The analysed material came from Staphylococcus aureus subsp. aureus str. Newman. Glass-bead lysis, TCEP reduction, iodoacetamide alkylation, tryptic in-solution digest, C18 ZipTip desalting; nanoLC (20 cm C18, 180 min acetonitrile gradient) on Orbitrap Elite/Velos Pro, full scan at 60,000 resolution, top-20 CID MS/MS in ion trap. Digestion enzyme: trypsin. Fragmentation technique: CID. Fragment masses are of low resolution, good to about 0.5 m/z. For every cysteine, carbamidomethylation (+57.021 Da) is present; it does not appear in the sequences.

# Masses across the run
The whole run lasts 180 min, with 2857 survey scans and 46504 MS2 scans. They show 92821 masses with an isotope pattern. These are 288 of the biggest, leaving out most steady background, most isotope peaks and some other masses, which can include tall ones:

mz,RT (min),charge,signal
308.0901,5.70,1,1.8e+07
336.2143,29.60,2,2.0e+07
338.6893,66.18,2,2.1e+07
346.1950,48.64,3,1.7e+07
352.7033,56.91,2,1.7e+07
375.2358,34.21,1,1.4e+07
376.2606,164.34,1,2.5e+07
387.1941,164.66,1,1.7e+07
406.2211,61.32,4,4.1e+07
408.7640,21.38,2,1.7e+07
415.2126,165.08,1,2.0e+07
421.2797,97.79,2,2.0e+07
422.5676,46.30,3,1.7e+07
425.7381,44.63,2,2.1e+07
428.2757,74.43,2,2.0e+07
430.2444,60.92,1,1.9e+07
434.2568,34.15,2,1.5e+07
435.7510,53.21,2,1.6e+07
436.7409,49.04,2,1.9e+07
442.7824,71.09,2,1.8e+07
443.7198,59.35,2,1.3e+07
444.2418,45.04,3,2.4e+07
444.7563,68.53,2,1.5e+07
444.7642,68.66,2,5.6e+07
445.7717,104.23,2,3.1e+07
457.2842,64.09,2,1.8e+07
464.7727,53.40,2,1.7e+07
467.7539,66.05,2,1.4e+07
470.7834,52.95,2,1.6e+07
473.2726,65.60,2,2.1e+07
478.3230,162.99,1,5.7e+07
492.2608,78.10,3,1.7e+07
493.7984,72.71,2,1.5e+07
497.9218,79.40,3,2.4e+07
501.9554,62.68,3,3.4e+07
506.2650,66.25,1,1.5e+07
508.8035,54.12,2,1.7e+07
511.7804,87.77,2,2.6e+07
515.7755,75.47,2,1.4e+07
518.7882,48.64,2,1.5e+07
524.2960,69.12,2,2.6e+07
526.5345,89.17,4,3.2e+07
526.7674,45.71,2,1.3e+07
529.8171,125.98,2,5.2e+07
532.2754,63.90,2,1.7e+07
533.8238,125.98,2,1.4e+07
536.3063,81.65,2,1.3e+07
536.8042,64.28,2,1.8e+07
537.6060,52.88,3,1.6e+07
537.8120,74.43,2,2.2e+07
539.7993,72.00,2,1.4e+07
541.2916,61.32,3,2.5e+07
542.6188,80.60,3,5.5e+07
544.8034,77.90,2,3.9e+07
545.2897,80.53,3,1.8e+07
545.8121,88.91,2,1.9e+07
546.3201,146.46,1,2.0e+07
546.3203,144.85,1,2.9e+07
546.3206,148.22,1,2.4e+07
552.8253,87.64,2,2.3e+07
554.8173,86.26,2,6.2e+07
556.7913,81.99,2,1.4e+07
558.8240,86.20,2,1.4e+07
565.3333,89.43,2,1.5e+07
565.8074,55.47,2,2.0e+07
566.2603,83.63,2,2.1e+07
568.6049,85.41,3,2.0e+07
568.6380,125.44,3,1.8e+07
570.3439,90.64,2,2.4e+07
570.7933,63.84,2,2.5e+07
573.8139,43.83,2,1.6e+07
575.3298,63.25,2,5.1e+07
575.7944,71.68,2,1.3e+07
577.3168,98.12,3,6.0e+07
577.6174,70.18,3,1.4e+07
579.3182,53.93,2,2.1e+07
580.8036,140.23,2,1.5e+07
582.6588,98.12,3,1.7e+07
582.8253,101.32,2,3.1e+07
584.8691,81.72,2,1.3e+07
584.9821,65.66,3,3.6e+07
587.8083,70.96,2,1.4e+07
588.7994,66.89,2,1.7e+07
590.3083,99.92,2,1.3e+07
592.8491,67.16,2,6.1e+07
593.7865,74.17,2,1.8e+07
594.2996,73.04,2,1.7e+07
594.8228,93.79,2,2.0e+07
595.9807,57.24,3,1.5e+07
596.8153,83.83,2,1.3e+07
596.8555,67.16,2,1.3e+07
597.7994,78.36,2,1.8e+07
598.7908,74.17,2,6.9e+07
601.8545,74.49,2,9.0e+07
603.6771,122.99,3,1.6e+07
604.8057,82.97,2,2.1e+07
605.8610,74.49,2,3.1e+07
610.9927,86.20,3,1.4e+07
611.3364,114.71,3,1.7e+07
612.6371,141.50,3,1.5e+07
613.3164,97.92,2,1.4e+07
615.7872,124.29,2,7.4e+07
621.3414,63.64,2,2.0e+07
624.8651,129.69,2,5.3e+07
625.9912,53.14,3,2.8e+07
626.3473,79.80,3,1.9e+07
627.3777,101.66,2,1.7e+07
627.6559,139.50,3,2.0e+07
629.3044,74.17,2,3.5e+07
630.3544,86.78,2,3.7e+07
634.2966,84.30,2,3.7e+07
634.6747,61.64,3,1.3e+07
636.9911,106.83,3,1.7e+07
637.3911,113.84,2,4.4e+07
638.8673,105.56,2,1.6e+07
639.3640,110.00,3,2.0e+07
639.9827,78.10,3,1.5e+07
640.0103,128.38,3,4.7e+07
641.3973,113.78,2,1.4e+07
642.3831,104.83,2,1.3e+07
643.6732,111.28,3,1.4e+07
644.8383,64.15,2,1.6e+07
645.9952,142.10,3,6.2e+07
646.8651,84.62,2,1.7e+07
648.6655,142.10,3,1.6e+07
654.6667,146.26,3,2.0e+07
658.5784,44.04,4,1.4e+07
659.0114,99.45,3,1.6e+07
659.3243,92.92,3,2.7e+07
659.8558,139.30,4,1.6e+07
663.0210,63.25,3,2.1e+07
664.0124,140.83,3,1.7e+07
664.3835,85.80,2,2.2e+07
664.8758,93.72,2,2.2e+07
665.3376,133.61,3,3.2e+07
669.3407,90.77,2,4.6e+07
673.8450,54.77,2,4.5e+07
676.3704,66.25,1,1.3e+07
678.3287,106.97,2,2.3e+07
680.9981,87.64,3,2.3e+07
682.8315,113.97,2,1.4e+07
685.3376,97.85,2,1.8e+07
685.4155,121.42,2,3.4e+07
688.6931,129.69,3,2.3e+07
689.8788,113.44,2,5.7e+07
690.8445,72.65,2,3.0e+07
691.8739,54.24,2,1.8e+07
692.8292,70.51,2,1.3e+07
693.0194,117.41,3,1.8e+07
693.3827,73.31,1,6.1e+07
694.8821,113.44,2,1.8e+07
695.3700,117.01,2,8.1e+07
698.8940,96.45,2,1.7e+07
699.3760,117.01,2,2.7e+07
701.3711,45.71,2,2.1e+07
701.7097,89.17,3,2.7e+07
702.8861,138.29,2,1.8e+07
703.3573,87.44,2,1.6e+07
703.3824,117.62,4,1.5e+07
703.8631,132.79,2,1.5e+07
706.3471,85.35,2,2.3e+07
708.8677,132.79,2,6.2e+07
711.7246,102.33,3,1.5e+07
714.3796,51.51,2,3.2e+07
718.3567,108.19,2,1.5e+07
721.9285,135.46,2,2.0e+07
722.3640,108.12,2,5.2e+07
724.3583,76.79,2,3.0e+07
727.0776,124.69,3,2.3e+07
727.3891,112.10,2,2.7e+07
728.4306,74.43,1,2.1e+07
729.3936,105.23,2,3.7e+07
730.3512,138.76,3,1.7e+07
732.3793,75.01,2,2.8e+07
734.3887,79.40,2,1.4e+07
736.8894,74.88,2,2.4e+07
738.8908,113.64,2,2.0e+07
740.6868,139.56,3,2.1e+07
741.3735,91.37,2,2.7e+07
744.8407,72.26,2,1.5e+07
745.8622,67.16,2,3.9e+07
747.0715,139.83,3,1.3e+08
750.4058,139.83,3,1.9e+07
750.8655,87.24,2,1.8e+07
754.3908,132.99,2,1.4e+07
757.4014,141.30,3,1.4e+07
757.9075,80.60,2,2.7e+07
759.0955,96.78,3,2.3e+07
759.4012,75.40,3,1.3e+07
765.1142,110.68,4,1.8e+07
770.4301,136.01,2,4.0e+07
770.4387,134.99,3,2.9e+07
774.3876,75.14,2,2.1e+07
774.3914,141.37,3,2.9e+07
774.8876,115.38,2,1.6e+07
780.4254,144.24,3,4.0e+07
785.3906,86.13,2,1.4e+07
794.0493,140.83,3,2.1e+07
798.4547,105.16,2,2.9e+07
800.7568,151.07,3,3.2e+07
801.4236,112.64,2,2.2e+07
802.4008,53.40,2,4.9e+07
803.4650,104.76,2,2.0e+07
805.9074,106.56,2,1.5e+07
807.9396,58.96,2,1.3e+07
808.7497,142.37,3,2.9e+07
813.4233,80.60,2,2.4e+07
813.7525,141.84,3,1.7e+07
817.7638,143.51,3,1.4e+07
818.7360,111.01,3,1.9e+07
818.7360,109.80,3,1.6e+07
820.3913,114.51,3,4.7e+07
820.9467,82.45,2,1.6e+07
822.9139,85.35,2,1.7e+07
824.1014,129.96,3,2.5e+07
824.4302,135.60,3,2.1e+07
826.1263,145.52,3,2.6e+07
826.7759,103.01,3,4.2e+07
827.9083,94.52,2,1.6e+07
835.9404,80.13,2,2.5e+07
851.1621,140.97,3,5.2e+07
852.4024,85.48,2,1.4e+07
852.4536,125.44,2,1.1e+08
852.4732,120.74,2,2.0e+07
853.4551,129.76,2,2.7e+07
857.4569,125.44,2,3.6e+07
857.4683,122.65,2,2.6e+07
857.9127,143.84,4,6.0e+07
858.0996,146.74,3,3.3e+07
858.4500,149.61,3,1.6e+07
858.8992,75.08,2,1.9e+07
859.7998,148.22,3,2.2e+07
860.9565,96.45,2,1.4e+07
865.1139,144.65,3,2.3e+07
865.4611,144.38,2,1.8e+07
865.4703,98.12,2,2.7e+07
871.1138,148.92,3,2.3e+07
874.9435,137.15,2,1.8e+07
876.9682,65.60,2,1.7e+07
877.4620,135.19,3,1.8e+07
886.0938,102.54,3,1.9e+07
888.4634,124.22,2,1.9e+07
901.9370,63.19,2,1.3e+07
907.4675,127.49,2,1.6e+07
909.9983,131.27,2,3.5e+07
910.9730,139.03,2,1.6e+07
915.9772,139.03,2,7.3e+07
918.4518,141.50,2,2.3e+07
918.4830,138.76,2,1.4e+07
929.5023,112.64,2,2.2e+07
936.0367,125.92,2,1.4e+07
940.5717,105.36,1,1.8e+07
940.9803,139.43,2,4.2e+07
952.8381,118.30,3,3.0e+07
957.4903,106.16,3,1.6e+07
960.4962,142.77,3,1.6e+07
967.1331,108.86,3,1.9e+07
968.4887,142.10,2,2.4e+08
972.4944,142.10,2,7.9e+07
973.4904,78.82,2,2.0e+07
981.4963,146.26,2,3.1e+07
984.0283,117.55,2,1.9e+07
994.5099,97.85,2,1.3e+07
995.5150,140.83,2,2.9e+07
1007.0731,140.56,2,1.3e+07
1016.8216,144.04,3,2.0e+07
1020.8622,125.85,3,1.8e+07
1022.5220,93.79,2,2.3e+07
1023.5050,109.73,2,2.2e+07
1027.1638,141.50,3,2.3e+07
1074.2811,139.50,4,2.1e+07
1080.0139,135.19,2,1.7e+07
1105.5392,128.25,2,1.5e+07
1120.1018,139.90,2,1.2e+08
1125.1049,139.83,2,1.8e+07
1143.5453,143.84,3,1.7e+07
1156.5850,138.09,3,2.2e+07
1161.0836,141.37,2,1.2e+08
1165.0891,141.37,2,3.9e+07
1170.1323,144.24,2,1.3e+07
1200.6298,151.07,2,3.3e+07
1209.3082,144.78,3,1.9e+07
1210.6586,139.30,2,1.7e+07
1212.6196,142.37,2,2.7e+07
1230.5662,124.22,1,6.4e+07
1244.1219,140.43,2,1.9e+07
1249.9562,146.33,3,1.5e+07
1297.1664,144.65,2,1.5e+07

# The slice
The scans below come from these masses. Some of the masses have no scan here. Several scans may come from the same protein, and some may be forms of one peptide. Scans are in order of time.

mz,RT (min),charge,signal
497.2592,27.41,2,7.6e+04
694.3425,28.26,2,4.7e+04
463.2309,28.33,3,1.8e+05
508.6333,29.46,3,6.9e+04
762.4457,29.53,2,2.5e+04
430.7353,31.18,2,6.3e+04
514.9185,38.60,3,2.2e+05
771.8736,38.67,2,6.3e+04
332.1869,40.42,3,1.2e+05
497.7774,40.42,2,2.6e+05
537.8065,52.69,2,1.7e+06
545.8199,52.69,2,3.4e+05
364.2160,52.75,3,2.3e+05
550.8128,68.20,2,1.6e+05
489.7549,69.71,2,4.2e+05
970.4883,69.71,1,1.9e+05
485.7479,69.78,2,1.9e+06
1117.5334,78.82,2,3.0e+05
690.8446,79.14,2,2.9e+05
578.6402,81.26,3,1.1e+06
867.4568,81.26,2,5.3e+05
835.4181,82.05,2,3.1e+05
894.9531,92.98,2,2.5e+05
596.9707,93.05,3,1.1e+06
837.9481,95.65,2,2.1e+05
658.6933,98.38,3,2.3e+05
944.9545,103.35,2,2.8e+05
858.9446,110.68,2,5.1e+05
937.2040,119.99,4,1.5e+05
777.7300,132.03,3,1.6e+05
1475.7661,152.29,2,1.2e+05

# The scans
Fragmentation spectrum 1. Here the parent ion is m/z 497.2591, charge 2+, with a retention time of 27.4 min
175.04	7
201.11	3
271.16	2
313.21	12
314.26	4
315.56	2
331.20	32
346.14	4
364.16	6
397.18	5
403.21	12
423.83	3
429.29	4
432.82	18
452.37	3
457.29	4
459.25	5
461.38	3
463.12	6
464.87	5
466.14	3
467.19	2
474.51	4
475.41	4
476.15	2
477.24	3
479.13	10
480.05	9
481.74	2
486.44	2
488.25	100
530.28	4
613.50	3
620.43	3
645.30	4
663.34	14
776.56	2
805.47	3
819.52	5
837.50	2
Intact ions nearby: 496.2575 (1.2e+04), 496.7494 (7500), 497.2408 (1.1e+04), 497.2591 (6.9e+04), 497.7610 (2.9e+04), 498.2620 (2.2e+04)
Matched peaks: 175.04 = y1; 331.20 = y2; 397.18 = y6 2+; 432.82 = y7 2+; 201.11 = b2; 364.16 = b3; 477.24 = b4; 663.34 = b6; 819.52 = b7; 313.21 = y2-H2O; 429.29 = y3-NH3; 346.14 = b3-H2O; 459.25 = b4-H2O; 530.28 = b5-H2O; 645.30 = b6-H2O; 488.25 = precursor-H2O 2+
Ranking:
- EAYLADRR: near certain
Source protein: 2,3-bisphosphoglycerate-dependent phosphoglycerate mutase (gpmA, A6QJQ5)

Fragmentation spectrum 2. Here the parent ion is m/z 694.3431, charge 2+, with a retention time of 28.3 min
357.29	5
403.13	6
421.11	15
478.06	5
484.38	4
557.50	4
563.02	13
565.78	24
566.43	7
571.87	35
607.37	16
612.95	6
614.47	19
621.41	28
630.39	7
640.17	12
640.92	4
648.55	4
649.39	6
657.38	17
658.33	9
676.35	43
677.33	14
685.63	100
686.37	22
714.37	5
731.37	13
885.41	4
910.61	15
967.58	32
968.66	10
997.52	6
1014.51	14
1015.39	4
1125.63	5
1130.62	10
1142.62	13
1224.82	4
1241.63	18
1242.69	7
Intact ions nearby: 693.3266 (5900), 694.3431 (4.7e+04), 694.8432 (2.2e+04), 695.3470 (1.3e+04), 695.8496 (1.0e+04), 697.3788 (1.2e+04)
Matched peaks: 657.38 = y6; 910.61 = y8; 967.58 = y9; 484.38 = y9 2+; 1130.62 = y10; 565.78 = y10 2+; 614.47 = y11 2+; 421.11 = b3; 731.37 = b6; 885.41 = b8; 1014.51 = b9; 1142.62 = b10; 571.87 = b10 2+; 1241.63 = b11; 621.41 = b11 2+; 357.29 = y3-NH3; 403.13 = b3-H2O; 714.37 = b6-NH3; 997.52 = b9-NH3; 1125.63 = b10-NH3; 685.63 = precursor-H2O 2+; 658.33 = y6 13C; 968.66 = y9 13C; 1015.39 = b9 13C; 1242.69 = b11 13C
Ranking:
- CPYGPRPGEQVK: near certain
Source protein: Glutamate racemase (murI, A6QG53)

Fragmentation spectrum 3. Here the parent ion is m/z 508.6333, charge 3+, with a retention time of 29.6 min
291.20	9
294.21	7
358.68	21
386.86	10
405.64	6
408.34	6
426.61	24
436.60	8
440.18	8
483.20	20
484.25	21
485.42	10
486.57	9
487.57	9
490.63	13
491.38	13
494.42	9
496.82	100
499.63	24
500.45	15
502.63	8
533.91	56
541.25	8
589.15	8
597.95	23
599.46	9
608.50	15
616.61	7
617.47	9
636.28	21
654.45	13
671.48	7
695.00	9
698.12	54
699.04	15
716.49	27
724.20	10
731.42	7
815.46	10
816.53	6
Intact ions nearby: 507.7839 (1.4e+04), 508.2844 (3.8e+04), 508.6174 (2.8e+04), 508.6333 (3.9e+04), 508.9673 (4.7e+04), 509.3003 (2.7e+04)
Matched peaks: 291.20 = y2; 716.49 = y6; 358.68 = y6 2+; 483.20 = y8 2+; 533.91 = y9 2+; 597.95 = y10 2+; 654.45 = y11 2+; 698.12 = y12 2+; 617.47 = b11 2+; 440.18 = b4-H2O; 541.25 = b5-H2O; 608.50 = b11-H2O 2+
Ranking:
- ESIQTLK(+8)PVNDK(+8)K(+8): near certain
Source protein: 5-methyltetrahydrofolate-homocysteine methyltransferase (metH, A0A0H3KAS5)

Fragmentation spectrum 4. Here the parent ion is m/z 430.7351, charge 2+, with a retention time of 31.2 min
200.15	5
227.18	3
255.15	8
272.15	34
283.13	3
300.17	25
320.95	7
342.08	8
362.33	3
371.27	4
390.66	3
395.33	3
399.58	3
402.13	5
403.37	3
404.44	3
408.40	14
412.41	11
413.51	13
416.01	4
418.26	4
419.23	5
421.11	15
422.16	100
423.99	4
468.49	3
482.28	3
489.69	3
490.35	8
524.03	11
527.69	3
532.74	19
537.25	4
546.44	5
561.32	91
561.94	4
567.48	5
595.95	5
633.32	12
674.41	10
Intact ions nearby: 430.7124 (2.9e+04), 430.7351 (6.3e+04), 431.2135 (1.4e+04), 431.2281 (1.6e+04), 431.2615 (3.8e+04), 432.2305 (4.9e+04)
Matched peaks: 490.35 = y5; 561.32 = y6; 674.41 = y7; 300.17 = b2; 371.27 = b3; 200.15 = y2-H2O; 272.15 = a2; 422.16 = precursor-H2O 2+
Ranking:
- WLASQGAK: near certain
Source protein: DNA ligase (ligA, A6QID2)

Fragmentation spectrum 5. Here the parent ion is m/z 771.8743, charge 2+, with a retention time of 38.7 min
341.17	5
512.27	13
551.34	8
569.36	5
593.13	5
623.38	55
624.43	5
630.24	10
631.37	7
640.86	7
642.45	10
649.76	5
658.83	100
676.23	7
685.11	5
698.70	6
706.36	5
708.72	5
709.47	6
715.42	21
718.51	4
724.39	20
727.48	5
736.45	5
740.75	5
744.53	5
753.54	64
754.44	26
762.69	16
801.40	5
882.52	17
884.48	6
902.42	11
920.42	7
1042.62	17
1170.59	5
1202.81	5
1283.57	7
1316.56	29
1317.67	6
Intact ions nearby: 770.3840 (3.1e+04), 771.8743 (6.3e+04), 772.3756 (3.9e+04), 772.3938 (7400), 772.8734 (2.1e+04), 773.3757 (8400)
Matched peaks: 623.38 = y5; 724.39 = y6; 882.52 = y8; 1042.62 = y9; 630.24 = y11 2+; 1316.56 = y12; 658.83 = y12 2+; 715.42 = y13 2+; 341.17 = b4; 920.42 = b9; 1283.57 = b12; 642.45 = b12 2+; 649.76 = y12-H2O 2+; 801.40 = b8-H2O; 902.42 = b9-H2O; 762.69 = precursor-H2O 2+; 624.43 = y5 13C; 1317.67 = y12 13C
Ranking:
- LIGGCCGTTPEHIK: near certain
Source protein: 5-methyltetrahydrofolate-homocysteine methyltransferase (metH, A0A0H3KAS5)

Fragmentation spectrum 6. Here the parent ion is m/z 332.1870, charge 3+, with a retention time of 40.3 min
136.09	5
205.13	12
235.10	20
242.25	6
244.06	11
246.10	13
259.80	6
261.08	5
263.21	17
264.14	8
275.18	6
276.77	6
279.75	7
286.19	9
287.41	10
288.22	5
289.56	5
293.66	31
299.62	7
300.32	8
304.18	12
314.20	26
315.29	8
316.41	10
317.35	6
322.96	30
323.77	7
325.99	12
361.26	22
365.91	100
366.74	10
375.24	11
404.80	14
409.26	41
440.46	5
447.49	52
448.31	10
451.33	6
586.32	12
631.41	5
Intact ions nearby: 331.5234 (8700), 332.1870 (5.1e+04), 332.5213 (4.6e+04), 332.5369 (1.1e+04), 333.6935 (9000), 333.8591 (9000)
Matched peaks: 246.10 = y2; 409.26 = y3; 205.13 = y3 2+; 242.25 = b2; 586.32 = b5; 293.66 = b5 2+; 375.24 = b6 2+; 136.09 = imm. Y
Ranking:
- KLTGWYAR: very likely
Source protein: Lipid II:glycine glycyltransferase (femX, P0C1Q0)

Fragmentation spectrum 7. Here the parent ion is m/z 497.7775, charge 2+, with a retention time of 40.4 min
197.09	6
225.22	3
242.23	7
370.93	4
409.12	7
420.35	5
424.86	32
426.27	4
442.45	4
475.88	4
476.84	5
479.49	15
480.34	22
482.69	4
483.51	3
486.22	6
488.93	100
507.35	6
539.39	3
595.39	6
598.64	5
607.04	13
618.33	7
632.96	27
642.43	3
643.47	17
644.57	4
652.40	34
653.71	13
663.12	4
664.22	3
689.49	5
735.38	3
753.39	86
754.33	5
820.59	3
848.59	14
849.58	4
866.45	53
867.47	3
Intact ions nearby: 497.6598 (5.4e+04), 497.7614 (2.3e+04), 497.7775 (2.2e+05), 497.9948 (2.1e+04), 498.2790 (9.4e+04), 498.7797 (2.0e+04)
Matched peaks: 409.12 = y3; 595.39 = y4; 652.40 = y5; 753.39 = y6; 866.45 = y7; 242.23 = b2; 820.59 = b7; 735.38 = y6-H2O; 424.86 = y7-H2O 2+; 225.22 = b2-NH3; 488.93 = precursor-H2O 2+; 754.33 = y6 13C; 867.47 = y7 13C
Ranking:
- KLTGWYAR: near certain
Source protein: Lipid II:glycine glycyltransferase (femX, P0C1Q0)

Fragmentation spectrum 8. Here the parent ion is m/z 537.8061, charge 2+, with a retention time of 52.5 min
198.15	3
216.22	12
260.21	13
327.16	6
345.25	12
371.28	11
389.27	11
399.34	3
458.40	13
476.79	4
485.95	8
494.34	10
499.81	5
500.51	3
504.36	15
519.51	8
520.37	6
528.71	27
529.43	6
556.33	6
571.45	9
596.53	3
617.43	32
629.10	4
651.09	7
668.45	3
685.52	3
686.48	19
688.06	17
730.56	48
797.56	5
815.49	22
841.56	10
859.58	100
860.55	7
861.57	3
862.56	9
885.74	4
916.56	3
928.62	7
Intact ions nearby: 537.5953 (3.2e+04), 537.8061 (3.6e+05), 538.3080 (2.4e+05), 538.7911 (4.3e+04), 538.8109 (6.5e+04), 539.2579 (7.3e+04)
Matched peaks: 260.21 = y2; 389.27 = y3; 504.36 = y4; 617.43 = y5; 730.56 = y6; 859.58 = y7; 494.34 = y8 2+; 216.22 = b2; 345.25 = b3; 458.40 = b4; 571.45 = b5; 686.48 = b6; 815.49 = b7; 928.62 = b8; 371.28 = y3-H2O; 841.56 = y7-H2O; 198.15 = b2-H2O; 327.16 = b3-H2O; 668.45 = b6-H2O; 797.56 = b7-H2O; 528.71 = precursor-H2O 2+; 860.55 = y7 13C
Ranking:
- SKEIIDELK: near certain
Source protein: Translation initiation factor IF-2 (infB, A6QGG8)

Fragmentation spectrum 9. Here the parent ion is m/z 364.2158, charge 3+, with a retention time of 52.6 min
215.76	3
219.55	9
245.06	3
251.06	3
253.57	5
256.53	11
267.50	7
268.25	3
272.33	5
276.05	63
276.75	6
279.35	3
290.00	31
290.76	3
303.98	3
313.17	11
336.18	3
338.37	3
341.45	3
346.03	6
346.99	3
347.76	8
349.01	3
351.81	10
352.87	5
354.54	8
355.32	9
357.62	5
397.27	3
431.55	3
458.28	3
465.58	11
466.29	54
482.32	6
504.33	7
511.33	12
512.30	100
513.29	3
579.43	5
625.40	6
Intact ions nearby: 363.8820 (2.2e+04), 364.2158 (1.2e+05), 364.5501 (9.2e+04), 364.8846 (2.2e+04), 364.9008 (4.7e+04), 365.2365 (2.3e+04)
Matched peaks: 268.25 = y2; 397.27 = y3; 512.30 = y4; 256.53 = y4 2+; 625.40 = y5; 313.17 = y5 2+; 466.29 = b4; 579.43 = b5; 290.00 = b5 2+; 347.76 = b6 2+; 336.18 = b3-NH3; 513.29 = y4 13C
Ranking:
- SK(+8)EIIDELK(+8): near certain
Source protein: Translation initiation factor IF-2 (infB, A6QGG8)

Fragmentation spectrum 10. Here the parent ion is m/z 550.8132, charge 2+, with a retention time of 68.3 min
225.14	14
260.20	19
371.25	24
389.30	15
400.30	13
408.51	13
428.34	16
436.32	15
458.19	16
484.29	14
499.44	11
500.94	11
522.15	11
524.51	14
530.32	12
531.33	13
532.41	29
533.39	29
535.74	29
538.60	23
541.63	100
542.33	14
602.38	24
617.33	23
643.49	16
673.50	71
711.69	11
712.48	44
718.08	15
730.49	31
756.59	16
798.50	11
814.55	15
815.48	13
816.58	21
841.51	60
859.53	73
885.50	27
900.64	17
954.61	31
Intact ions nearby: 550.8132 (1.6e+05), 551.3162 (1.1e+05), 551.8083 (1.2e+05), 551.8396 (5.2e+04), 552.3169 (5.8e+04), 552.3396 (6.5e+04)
Against scan 8, this peptide measures about 26.01 Da heavier. Shared peaks include scan 8's y2, y3, y5, y6 and y7. Moved by the same mass: that scan's b3 to 371.25, b4 to 484.29, b6 to 712.48, b7 to 841.51, b8 to 954.61.
Matched peaks: 260.20 = y2; 389.30 = y3; 617.33 = y5; 730.49 = y6; 859.53 = y7; 371.25 = b3; 484.29 = b4; 712.48 = b6; 841.51 = b7; 954.61 = b8; 225.14 = b2-NH3; 541.63 = precursor-H2O 2+
Ranking:
- (+26)-SKEIIDELK: very likely
Source protein: Translation initiation factor IF-2 (infB, A6QGG8)

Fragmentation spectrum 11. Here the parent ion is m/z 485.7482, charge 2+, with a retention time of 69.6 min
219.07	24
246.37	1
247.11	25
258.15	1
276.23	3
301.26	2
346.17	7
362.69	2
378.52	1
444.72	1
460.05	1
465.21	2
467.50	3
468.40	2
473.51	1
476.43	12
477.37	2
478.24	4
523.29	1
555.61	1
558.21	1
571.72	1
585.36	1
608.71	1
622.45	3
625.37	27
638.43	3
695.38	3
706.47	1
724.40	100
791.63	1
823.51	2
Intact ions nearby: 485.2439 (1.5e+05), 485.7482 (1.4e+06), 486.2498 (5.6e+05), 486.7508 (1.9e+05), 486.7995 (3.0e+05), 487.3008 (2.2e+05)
Matched peaks: 276.23 = y2; 478.24 = y4; 625.37 = y5; 724.40 = y6; 247.11 = b2; 346.17 = b3; 695.38 = b6; 219.07 = a2
Ranking:
- FVVFSDEK: near certain
Source protein: Translation initiation factor IF-2 (infB, A6QGG8)

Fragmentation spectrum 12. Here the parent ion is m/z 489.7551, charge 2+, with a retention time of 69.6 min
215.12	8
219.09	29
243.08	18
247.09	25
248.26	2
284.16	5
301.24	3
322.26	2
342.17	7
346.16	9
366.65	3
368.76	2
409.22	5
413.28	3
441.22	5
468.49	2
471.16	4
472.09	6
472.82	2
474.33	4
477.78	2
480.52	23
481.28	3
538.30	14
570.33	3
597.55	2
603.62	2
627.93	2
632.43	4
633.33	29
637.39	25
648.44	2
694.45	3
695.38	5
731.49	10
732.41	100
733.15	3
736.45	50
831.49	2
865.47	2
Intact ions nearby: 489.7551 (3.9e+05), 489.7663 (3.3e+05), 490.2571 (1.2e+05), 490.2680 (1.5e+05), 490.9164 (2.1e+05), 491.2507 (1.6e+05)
Compared with scan 11, the neutral mass is about 8.01 Da heavier. The peaks in common include scan 11's b2, b3 and b6. Moved by the same mass: scan 11's y2 to 284.16, y5 to 633.33, y6 to 732.41.
Matched peaks: 284.16 = y2; 633.33 = y5; 732.41 = y6; 366.65 = y6 2+; 831.49 = y7; 247.09 = b2; 346.16 = b3; 695.38 = b6; 219.09 = a2; 480.52 = precursor-H2O 2+
Ranking:
- FVVFSDEK(+8): near certain
Source protein: Translation initiation factor IF-2 (infB, A6QGG8)

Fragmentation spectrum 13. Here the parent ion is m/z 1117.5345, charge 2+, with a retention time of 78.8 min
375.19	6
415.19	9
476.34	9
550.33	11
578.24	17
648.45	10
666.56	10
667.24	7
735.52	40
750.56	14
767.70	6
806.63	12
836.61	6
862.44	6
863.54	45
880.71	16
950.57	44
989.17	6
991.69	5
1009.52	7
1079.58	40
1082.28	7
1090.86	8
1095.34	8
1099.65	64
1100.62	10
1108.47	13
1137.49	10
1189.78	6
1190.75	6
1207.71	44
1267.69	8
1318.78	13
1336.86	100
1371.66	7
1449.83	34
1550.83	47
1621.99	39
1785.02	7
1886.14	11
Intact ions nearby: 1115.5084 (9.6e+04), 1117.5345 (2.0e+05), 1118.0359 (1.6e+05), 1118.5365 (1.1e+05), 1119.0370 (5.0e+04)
Matched peaks: 375.19 = y3; 476.34 = y4; 648.45 = y6; 735.52 = y7; 806.63 = y8; 863.54 = y9; 950.57 = y10; 1079.58 = y11; 1207.71 = y12; 1336.86 = y13; 1449.83 = y14; 1550.83 = y15; 1621.99 = y16; 1785.02 = y17; 1886.14 = y18; 1371.66 = b12; 1189.78 = y12-H2O; 1190.75 = y12-NH3; 1318.78 = y13-H2O; 666.56 = b6-H2O; 667.24 = b6-NH3; 1009.52 = b9-H2O; 1137.49 = b10-H2O; 1267.69 = b11-NH3; 1108.47 = precursor-H2O 2+
Ranking:
- QGYTYATIEQESGASTATISR: near certain
Source protein: Uncharacterized protein (NWMN_1845, A0A0H3K9F0)

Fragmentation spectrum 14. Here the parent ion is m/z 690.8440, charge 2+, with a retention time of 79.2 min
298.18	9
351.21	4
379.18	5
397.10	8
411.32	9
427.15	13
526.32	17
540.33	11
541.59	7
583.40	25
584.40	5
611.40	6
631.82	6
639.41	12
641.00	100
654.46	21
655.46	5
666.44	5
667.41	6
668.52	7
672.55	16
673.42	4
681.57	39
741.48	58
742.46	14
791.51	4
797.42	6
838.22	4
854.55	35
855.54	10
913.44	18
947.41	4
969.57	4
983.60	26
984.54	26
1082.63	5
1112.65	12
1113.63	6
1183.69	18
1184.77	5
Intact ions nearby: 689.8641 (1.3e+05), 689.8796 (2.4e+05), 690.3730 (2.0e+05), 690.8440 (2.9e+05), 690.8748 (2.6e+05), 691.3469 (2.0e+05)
Matched peaks: 913.44 = y8; 984.54 = y9; 397.10 = b4; 947.41 = b9; 540.33 = y10-H2O 2+; 379.18 = b4-H2O; 667.41 = b7-H2O; 681.57 = precursor-H2O 2+
Ranking:
- (+26)-VGTIAGCYVTEGK: long shot
Source protein: Translation initiation factor IF-2 (infB, A6QGG8), if the peptide is right

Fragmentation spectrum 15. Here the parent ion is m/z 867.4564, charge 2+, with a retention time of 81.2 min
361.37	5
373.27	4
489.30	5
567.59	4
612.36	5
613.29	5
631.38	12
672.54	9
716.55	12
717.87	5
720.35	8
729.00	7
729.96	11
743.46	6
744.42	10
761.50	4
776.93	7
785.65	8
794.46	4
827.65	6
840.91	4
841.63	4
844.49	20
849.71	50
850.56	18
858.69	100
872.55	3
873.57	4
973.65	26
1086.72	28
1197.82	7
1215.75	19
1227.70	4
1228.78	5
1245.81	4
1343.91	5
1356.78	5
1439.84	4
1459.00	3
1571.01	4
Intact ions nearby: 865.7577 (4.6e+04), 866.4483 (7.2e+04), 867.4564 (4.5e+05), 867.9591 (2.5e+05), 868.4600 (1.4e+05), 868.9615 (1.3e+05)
Matched peaks: 361.37 = y3; 489.30 = y4; 716.55 = y6; 844.49 = y7; 973.65 = y8; 1086.72 = y9; 1215.75 = y10; 1343.91 = y11; 672.54 = y11 2+; 1459.00 = y12; 729.96 = y12 2+; 761.50 = b6; 1245.81 = b10; 827.65 = y7-NH3; 1197.82 = y10-H2O; 373.27 = b3-H2O; 631.38 = b5-NH3; 743.46 = b6-H2O; 744.42 = b6-NH3; 872.55 = b7-H2O; 873.57 = b7-NH3; 1227.70 = b10-H2O; 1228.78 = b10-NH3; 1356.78 = b11-NH3; 1571.01 = b13-NH3; 858.69 = precursor-H2O 2+
Ranking:
- QFDKEIEQNIQTLK: near certain
Source protein: Aspartate transaminase (NWMN_1871, A0A0H3K9C1)

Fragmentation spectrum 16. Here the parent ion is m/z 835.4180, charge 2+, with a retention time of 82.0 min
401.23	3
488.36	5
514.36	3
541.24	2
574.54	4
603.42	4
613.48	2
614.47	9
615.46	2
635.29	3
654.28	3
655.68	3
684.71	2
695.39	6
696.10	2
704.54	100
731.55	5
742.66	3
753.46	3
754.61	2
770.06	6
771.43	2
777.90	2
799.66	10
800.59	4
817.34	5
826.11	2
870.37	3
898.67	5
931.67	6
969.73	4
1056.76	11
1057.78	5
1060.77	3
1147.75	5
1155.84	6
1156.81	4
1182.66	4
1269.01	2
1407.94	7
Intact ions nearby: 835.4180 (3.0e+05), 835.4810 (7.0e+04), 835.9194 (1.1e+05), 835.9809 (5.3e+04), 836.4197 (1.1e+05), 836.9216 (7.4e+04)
Matched peaks: 488.36 = y4; 603.42 = y5; 731.55 = y6; 931.67 = y8; 1060.77 = y9; 1147.75 = y10; 574.54 = y10 2+; 1407.94 = y12; 704.54 = y12 2+; 770.06 = y13 2+; 1182.66 = b10
Ranking:
- MMPYSESLKDTLVR: near certain
Source protein: 2,3-bisphosphoglycerate-dependent phosphoglycerate mutase (gpmA, A6QJQ5)

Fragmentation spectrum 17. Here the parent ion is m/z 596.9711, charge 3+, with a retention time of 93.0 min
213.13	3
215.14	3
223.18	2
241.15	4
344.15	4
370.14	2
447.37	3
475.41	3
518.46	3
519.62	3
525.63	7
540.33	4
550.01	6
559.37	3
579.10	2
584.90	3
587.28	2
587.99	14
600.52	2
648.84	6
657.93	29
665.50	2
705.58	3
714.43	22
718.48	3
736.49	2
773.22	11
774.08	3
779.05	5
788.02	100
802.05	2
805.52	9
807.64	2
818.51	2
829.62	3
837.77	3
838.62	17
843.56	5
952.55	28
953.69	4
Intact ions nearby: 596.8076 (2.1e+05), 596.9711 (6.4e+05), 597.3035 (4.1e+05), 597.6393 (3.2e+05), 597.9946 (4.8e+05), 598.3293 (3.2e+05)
Matched peaks: 665.50 = y5; 736.49 = y6; 550.01 = y10 2+; 600.52 = y11 2+; 657.93 = y12 2+; 714.43 = y13 2+; 788.02 = y14 2+; 838.62 = y15 2+; 215.14 = b2; 475.41 = b4; 344.15 = b3-H2O
Ranking:
- ITFLDTPGHAAFTTMR(+10): near certain
Source protein: Translation initiation factor IF-2 (infB, A6QGG8)

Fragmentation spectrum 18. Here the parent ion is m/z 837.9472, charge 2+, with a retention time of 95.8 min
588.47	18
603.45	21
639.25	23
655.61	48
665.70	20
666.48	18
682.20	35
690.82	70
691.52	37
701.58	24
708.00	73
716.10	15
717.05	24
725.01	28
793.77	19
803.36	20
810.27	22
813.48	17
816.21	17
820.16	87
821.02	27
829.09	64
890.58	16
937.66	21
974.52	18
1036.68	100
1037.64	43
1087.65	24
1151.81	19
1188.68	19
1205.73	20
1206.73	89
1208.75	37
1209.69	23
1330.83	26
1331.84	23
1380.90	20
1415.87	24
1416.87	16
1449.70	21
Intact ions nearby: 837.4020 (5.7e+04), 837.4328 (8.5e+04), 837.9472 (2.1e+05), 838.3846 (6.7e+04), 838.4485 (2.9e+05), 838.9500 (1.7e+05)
Matched peaks: 588.47 = y5; 701.58 = y6; 1036.68 = y9; 1151.81 = y10; 1208.75 = y11; 655.61 = y12 2+; 1380.90 = y13; 690.82 = y13 2+; 639.25 = b6; 974.52 = b9; 1087.65 = b10; 1188.68 = b11; 1415.87 = b13; 829.09 = precursor-H2O 2+; 1037.64 = y9 13C; 1209.69 = y11 13C; 1416.87 = b13 13C
Ranking:
- FFATGDPTHITNIIK: near certain
Source protein: Glutamate racemase (murI, A6QG53)

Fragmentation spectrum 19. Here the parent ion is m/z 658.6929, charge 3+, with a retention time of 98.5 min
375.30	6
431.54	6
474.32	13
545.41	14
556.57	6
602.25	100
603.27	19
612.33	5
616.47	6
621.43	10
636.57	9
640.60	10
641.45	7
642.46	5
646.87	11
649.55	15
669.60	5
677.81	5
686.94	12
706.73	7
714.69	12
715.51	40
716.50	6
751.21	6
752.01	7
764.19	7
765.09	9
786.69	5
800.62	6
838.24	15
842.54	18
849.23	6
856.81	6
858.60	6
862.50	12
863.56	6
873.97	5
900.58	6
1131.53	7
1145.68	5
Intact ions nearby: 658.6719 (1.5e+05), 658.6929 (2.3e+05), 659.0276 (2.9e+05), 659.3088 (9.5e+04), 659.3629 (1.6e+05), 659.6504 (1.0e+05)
Matched peaks: 375.30 = y3; 474.32 = y4; 545.41 = y5; 602.25 = y6; 715.51 = y7; 862.50 = y8; 873.97 = y18 2+; 686.94 = b14 2+; 751.21 = b16 2+; 800.62 = b17 2+; 900.58 = b19 2+; 621.43 = b13-H2O 2+; 603.27 = y6 13C; 716.50 = y7 13C; 863.56 = y8 13C
Ranking:
- VKPVDTTGAGDAFIGAVISR: near certain
Source protein: Uncharacterized protein (NWMN_1947, A0A0H3K9I5)

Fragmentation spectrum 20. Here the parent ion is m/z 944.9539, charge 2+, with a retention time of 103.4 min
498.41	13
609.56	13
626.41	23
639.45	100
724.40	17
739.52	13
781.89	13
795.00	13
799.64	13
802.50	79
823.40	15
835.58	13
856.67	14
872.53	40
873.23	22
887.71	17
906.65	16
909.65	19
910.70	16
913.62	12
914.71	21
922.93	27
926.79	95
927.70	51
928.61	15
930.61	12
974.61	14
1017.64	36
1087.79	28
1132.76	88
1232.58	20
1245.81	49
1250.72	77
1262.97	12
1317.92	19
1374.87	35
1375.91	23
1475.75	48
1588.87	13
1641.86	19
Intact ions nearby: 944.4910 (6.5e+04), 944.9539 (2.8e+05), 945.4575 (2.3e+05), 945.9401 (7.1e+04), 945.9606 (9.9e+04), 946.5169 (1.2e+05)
Matched peaks: 639.45 = y5; 802.50 = y6; 930.61 = y7; 1017.64 = y8; 1132.76 = y9; 1245.81 = y10; 1374.87 = y11; 1475.75 = y12; 1588.87 = y13; 795.00 = y13 2+; 872.53 = b8; 1087.79 = b10; 1250.72 = b11; 1641.86 = b14; 913.62 = y7-NH3; 835.58 = y14-H2O 2+; 498.41 = b5-NH3; 626.41 = b6-H2O; 739.52 = b7-H2O; 1375.91 = y11 13C
Ranking:
- SNVLTEIDSQYPYMTK: near certain
Source protein: Phosphosugar-binding transcriptional regulator RpiR family protein (NWMN_2217, A0A0H3KA41)

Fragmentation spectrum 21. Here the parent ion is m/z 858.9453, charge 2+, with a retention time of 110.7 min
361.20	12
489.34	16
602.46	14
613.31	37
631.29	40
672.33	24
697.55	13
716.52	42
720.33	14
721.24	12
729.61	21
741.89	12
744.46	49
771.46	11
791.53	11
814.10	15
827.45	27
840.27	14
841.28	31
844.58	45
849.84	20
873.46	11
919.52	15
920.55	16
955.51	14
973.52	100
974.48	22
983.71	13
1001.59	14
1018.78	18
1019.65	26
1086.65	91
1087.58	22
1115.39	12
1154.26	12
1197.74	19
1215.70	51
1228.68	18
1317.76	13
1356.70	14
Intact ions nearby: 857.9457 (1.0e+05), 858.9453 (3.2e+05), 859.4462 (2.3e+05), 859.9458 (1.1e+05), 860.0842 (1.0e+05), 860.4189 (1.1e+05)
Against scan 15, the neutral mass is about 17.02 Da lighter. The peaks in common include scan 15's y3, y4, y6, y7, y8, y9 and y10. Shifted by that mass: scan 15's b6 to 744.46, b10 to 1228.68.
Matched peaks: 361.20 = y3; 489.34 = y4; 602.46 = y5; 716.52 = y6; 844.58 = y7; 973.52 = y8; 1086.65 = y9; 1215.70 = y10; 631.29 = b5; 744.46 = b6; 873.46 = b7; 1001.59 = b8; 1228.68 = b10; 1356.70 = b11; 827.45 = y7-NH3; 955.51 = y8-H2O; 1197.74 = y10-H2O; 613.31 = b5-H2O; 849.84 = precursor-H2O 2+; 974.48 = y8 13C; 1087.58 = y9 13C
Ranking:
- (pyro)-QFDKEIEQNIQTLK: near certain
Source protein: Aspartate transaminase (NWMN_1871, A0A0H3K9C1)

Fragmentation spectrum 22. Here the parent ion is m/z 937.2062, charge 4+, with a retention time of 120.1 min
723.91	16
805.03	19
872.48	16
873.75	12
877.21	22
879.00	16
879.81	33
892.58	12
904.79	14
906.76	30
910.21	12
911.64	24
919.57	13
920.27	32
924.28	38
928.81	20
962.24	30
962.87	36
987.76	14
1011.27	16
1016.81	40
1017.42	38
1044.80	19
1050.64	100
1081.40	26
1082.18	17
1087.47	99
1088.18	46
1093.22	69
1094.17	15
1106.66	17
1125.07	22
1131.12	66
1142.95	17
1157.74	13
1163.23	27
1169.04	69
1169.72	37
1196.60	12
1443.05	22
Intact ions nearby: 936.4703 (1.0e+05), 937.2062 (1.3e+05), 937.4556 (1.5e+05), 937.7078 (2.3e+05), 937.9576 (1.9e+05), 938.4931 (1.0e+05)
Matched peaks: 906.76 = y16 2+; 723.91 = y19 3+; 1142.95 = y20 2+; 805.03 = y21 3+; 1443.05 = y25 2+; 962.24 = y25 3+; 1016.81 = y26 3+; 1093.22 = y28 3+
Ranking:
- NGANLQTYPIFDKDGHYTTDSLVEALQSYNKDK: very likely
Source protein: Aspartate transaminase (NWMN_1871, A0A0H3K9C1)

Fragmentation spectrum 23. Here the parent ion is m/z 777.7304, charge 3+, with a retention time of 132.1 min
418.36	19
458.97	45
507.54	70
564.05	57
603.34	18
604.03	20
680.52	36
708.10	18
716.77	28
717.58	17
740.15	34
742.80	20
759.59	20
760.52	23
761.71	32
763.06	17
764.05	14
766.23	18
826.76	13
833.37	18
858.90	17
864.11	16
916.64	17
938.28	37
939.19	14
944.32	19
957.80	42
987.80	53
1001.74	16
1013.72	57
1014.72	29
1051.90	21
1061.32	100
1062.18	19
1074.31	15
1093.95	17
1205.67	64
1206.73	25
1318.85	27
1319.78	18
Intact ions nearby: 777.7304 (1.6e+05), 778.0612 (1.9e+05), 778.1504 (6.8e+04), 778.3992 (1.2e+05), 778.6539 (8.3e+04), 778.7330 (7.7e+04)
Matched peaks: 418.36 = y4; 680.52 = y6; 916.64 = y8; 458.97 = y8 2+; 1013.72 = y9; 507.54 = y9 2+; 564.05 = y10 2+; 864.11 = y15 2+; 944.32 = y16 2+; 987.80 = y17 2+; 1061.32 = y18 2+; 708.10 = y18 3+; 1205.67 = b10; 603.34 = b10 2+; 1318.85 = b11; 826.76 = b14 2+; 957.80 = b16 2+; 1014.72 = y9 13C; 1206.73 = b10 13C; 1319.78 = b11 13C
Ranking:
- (+26)-IAFSCVEKEDIPHVFDSIAK: likely
Source protein: Aspartate transaminase (NWMN_1871, A0A0H3K9C1), if the peptide is right

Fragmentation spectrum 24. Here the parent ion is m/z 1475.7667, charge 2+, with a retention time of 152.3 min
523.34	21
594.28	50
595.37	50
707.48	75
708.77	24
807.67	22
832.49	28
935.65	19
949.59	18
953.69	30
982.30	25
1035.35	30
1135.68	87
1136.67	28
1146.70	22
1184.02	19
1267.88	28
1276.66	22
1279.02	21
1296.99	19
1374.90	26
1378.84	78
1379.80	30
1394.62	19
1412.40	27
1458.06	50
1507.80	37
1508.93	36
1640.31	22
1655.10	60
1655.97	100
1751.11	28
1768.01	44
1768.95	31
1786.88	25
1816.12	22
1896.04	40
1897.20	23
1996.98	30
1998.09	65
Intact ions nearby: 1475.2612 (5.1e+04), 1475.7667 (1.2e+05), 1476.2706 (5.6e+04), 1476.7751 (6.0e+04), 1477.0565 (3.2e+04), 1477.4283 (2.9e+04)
Matched peaks: 523.34 = y4; 594.28 = y5; 707.48 = y6; 949.59 = y8; 1135.68 = y10; 1378.84 = y12; 1507.80 = y13; 1655.10 = y14; 1768.01 = y15; 1896.04 = y16; 1996.98 = y17; 953.69 = b9; 595.37 = b6-H2O; 935.65 = b9-H2O; 1267.88 = a12; 1136.67 = y10 13C; 1379.80 = y12 13C; 1508.93 = y13 13C; 1768.95 = y15 13C; 1897.20 = y16 13C
Ranking:
- ILATDVLNLTQLFENEGEEILAFSNR with an M+1 precursor: likely
- ILATDVLNLTQ(deam)LFENEGEEILAFSNR: long shot
Source protein: Uncharacterized protein (NWMN_1947, A0A0H3K9I5)

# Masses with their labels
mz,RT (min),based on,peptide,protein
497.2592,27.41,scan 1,EAYLADRR,gpmA
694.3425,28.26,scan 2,CPYGPRPGEQVK,murI
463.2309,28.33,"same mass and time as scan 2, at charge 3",CPYGPRPGEQVK,murI
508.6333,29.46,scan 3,ESIQTLK(+8)PVNDK(+8)K(+8),metH
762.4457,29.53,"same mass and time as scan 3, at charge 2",ESIQTLK(+8)PVNDK(+8)K(+8),metH
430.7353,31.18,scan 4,WLASQGAK,ligA
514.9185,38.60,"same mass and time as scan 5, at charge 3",LIGGCCGTTPEHIK,metH
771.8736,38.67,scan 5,LIGGCCGTTPEHIK,metH
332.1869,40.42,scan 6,KLTGWYAR,femX
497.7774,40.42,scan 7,KLTGWYAR,femX
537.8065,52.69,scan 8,SKEIIDELK,infB
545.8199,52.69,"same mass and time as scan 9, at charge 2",SK(+8)EIIDELK(+8),infB
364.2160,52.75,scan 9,SK(+8)EIIDELK(+8),infB
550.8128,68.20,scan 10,(+26)-SKEIIDELK,infB
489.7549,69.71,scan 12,FVVFSDEK(+8),infB
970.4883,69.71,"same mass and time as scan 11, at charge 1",FVVFSDEK,infB
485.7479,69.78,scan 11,FVVFSDEK,infB
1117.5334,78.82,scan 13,QGYTYATIEQESGASTATISR,Uncharacterized protein (A0A0H3K9F0)
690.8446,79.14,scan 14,(+26)-VGTIAGCYVTEGK (only a guess),"infB, if the peptide is right"
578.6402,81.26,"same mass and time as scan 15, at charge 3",QFDKEIEQNIQTLK,Aspartate transaminase (A0A0H3K9C1)
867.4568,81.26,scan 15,QFDKEIEQNIQTLK,Aspartate transaminase (A0A0H3K9C1)
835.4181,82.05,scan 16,MMPYSESLKDTLVR,gpmA
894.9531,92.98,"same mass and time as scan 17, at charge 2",ITFLDTPGHAAFTTMR(+10),infB
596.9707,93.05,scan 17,ITFLDTPGHAAFTTMR(+10),infB
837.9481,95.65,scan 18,FFATGDPTHITNIIK,murI
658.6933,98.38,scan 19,VKPVDTTGAGDAFIGAVISR,Uncharacterized protein (A0A0H3K9I5)
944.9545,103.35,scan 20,SNVLTEIDSQYPYMTK,Phosphosugar-binding transcriptional regulator RpiR family protein (A0A0H3KA41)
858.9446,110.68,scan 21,(pyro)-QFDKEIEQNIQTLK,Aspartate transaminase (A0A0H3K9C1)
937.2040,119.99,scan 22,NGANLQTYPIFDKDGHYTTDSLVEALQSYNKDK,Aspartate transaminase (A0A0H3K9C1)
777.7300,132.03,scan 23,(+26)-IAFSCVEKEDIPHVFDSIAK (uncertain),"Aspartate transaminase (A0A0H3K9C1), if the peptide is right"
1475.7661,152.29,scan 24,ILATDVLNLTQLFENEGEEILAFSNR with an M+1 precursor (uncertain),Uncharacterized protein (A0A0H3K9I5)

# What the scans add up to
- Scans 1 and 16: 2 peptides of 2,3-bisphosphoglycerate-dependent phosphoglycerate mutase (gpmA, A6QJQ5). These scans cover residues 130-137 and 145-158 of its 228 residues.
- Scans 2 and 18: 2 peptides of Glutamate racemase (murI, A6QG53). These scans cover residues 39-50 and 236-250 of its 266 residues.
- Scans 3 and 5: 2 peptides of 5-methyltetrahydrofolate-homocysteine methyltransferase (metH, A0A0H3KAS5). These scans cover residues 263-276 and 280-292 of its 613 residues.
- Scans 8, 9, 10, 11, 12 and 17: 3 peptides of Translation initiation factor IF-2 (infB, A6QGG8). These scans cover residues 17-25, 258-273 and 459-466 of its 705 residues. Scan 14 may belong here too.
- Scans 15, 21 and 22: 2 peptides of Aspartate transaminase (NWMN_1871, A0A0H3K9C1). These scans cover residues 156-188 and 326-339 of its 428 residues. Scan 23 may belong here too.
- Scans 19 and 24: 2 peptides of Uncharacterized protein (NWMN_1947, A0A0H3K9I5). These scans cover residues 249-294 of its 319 residues.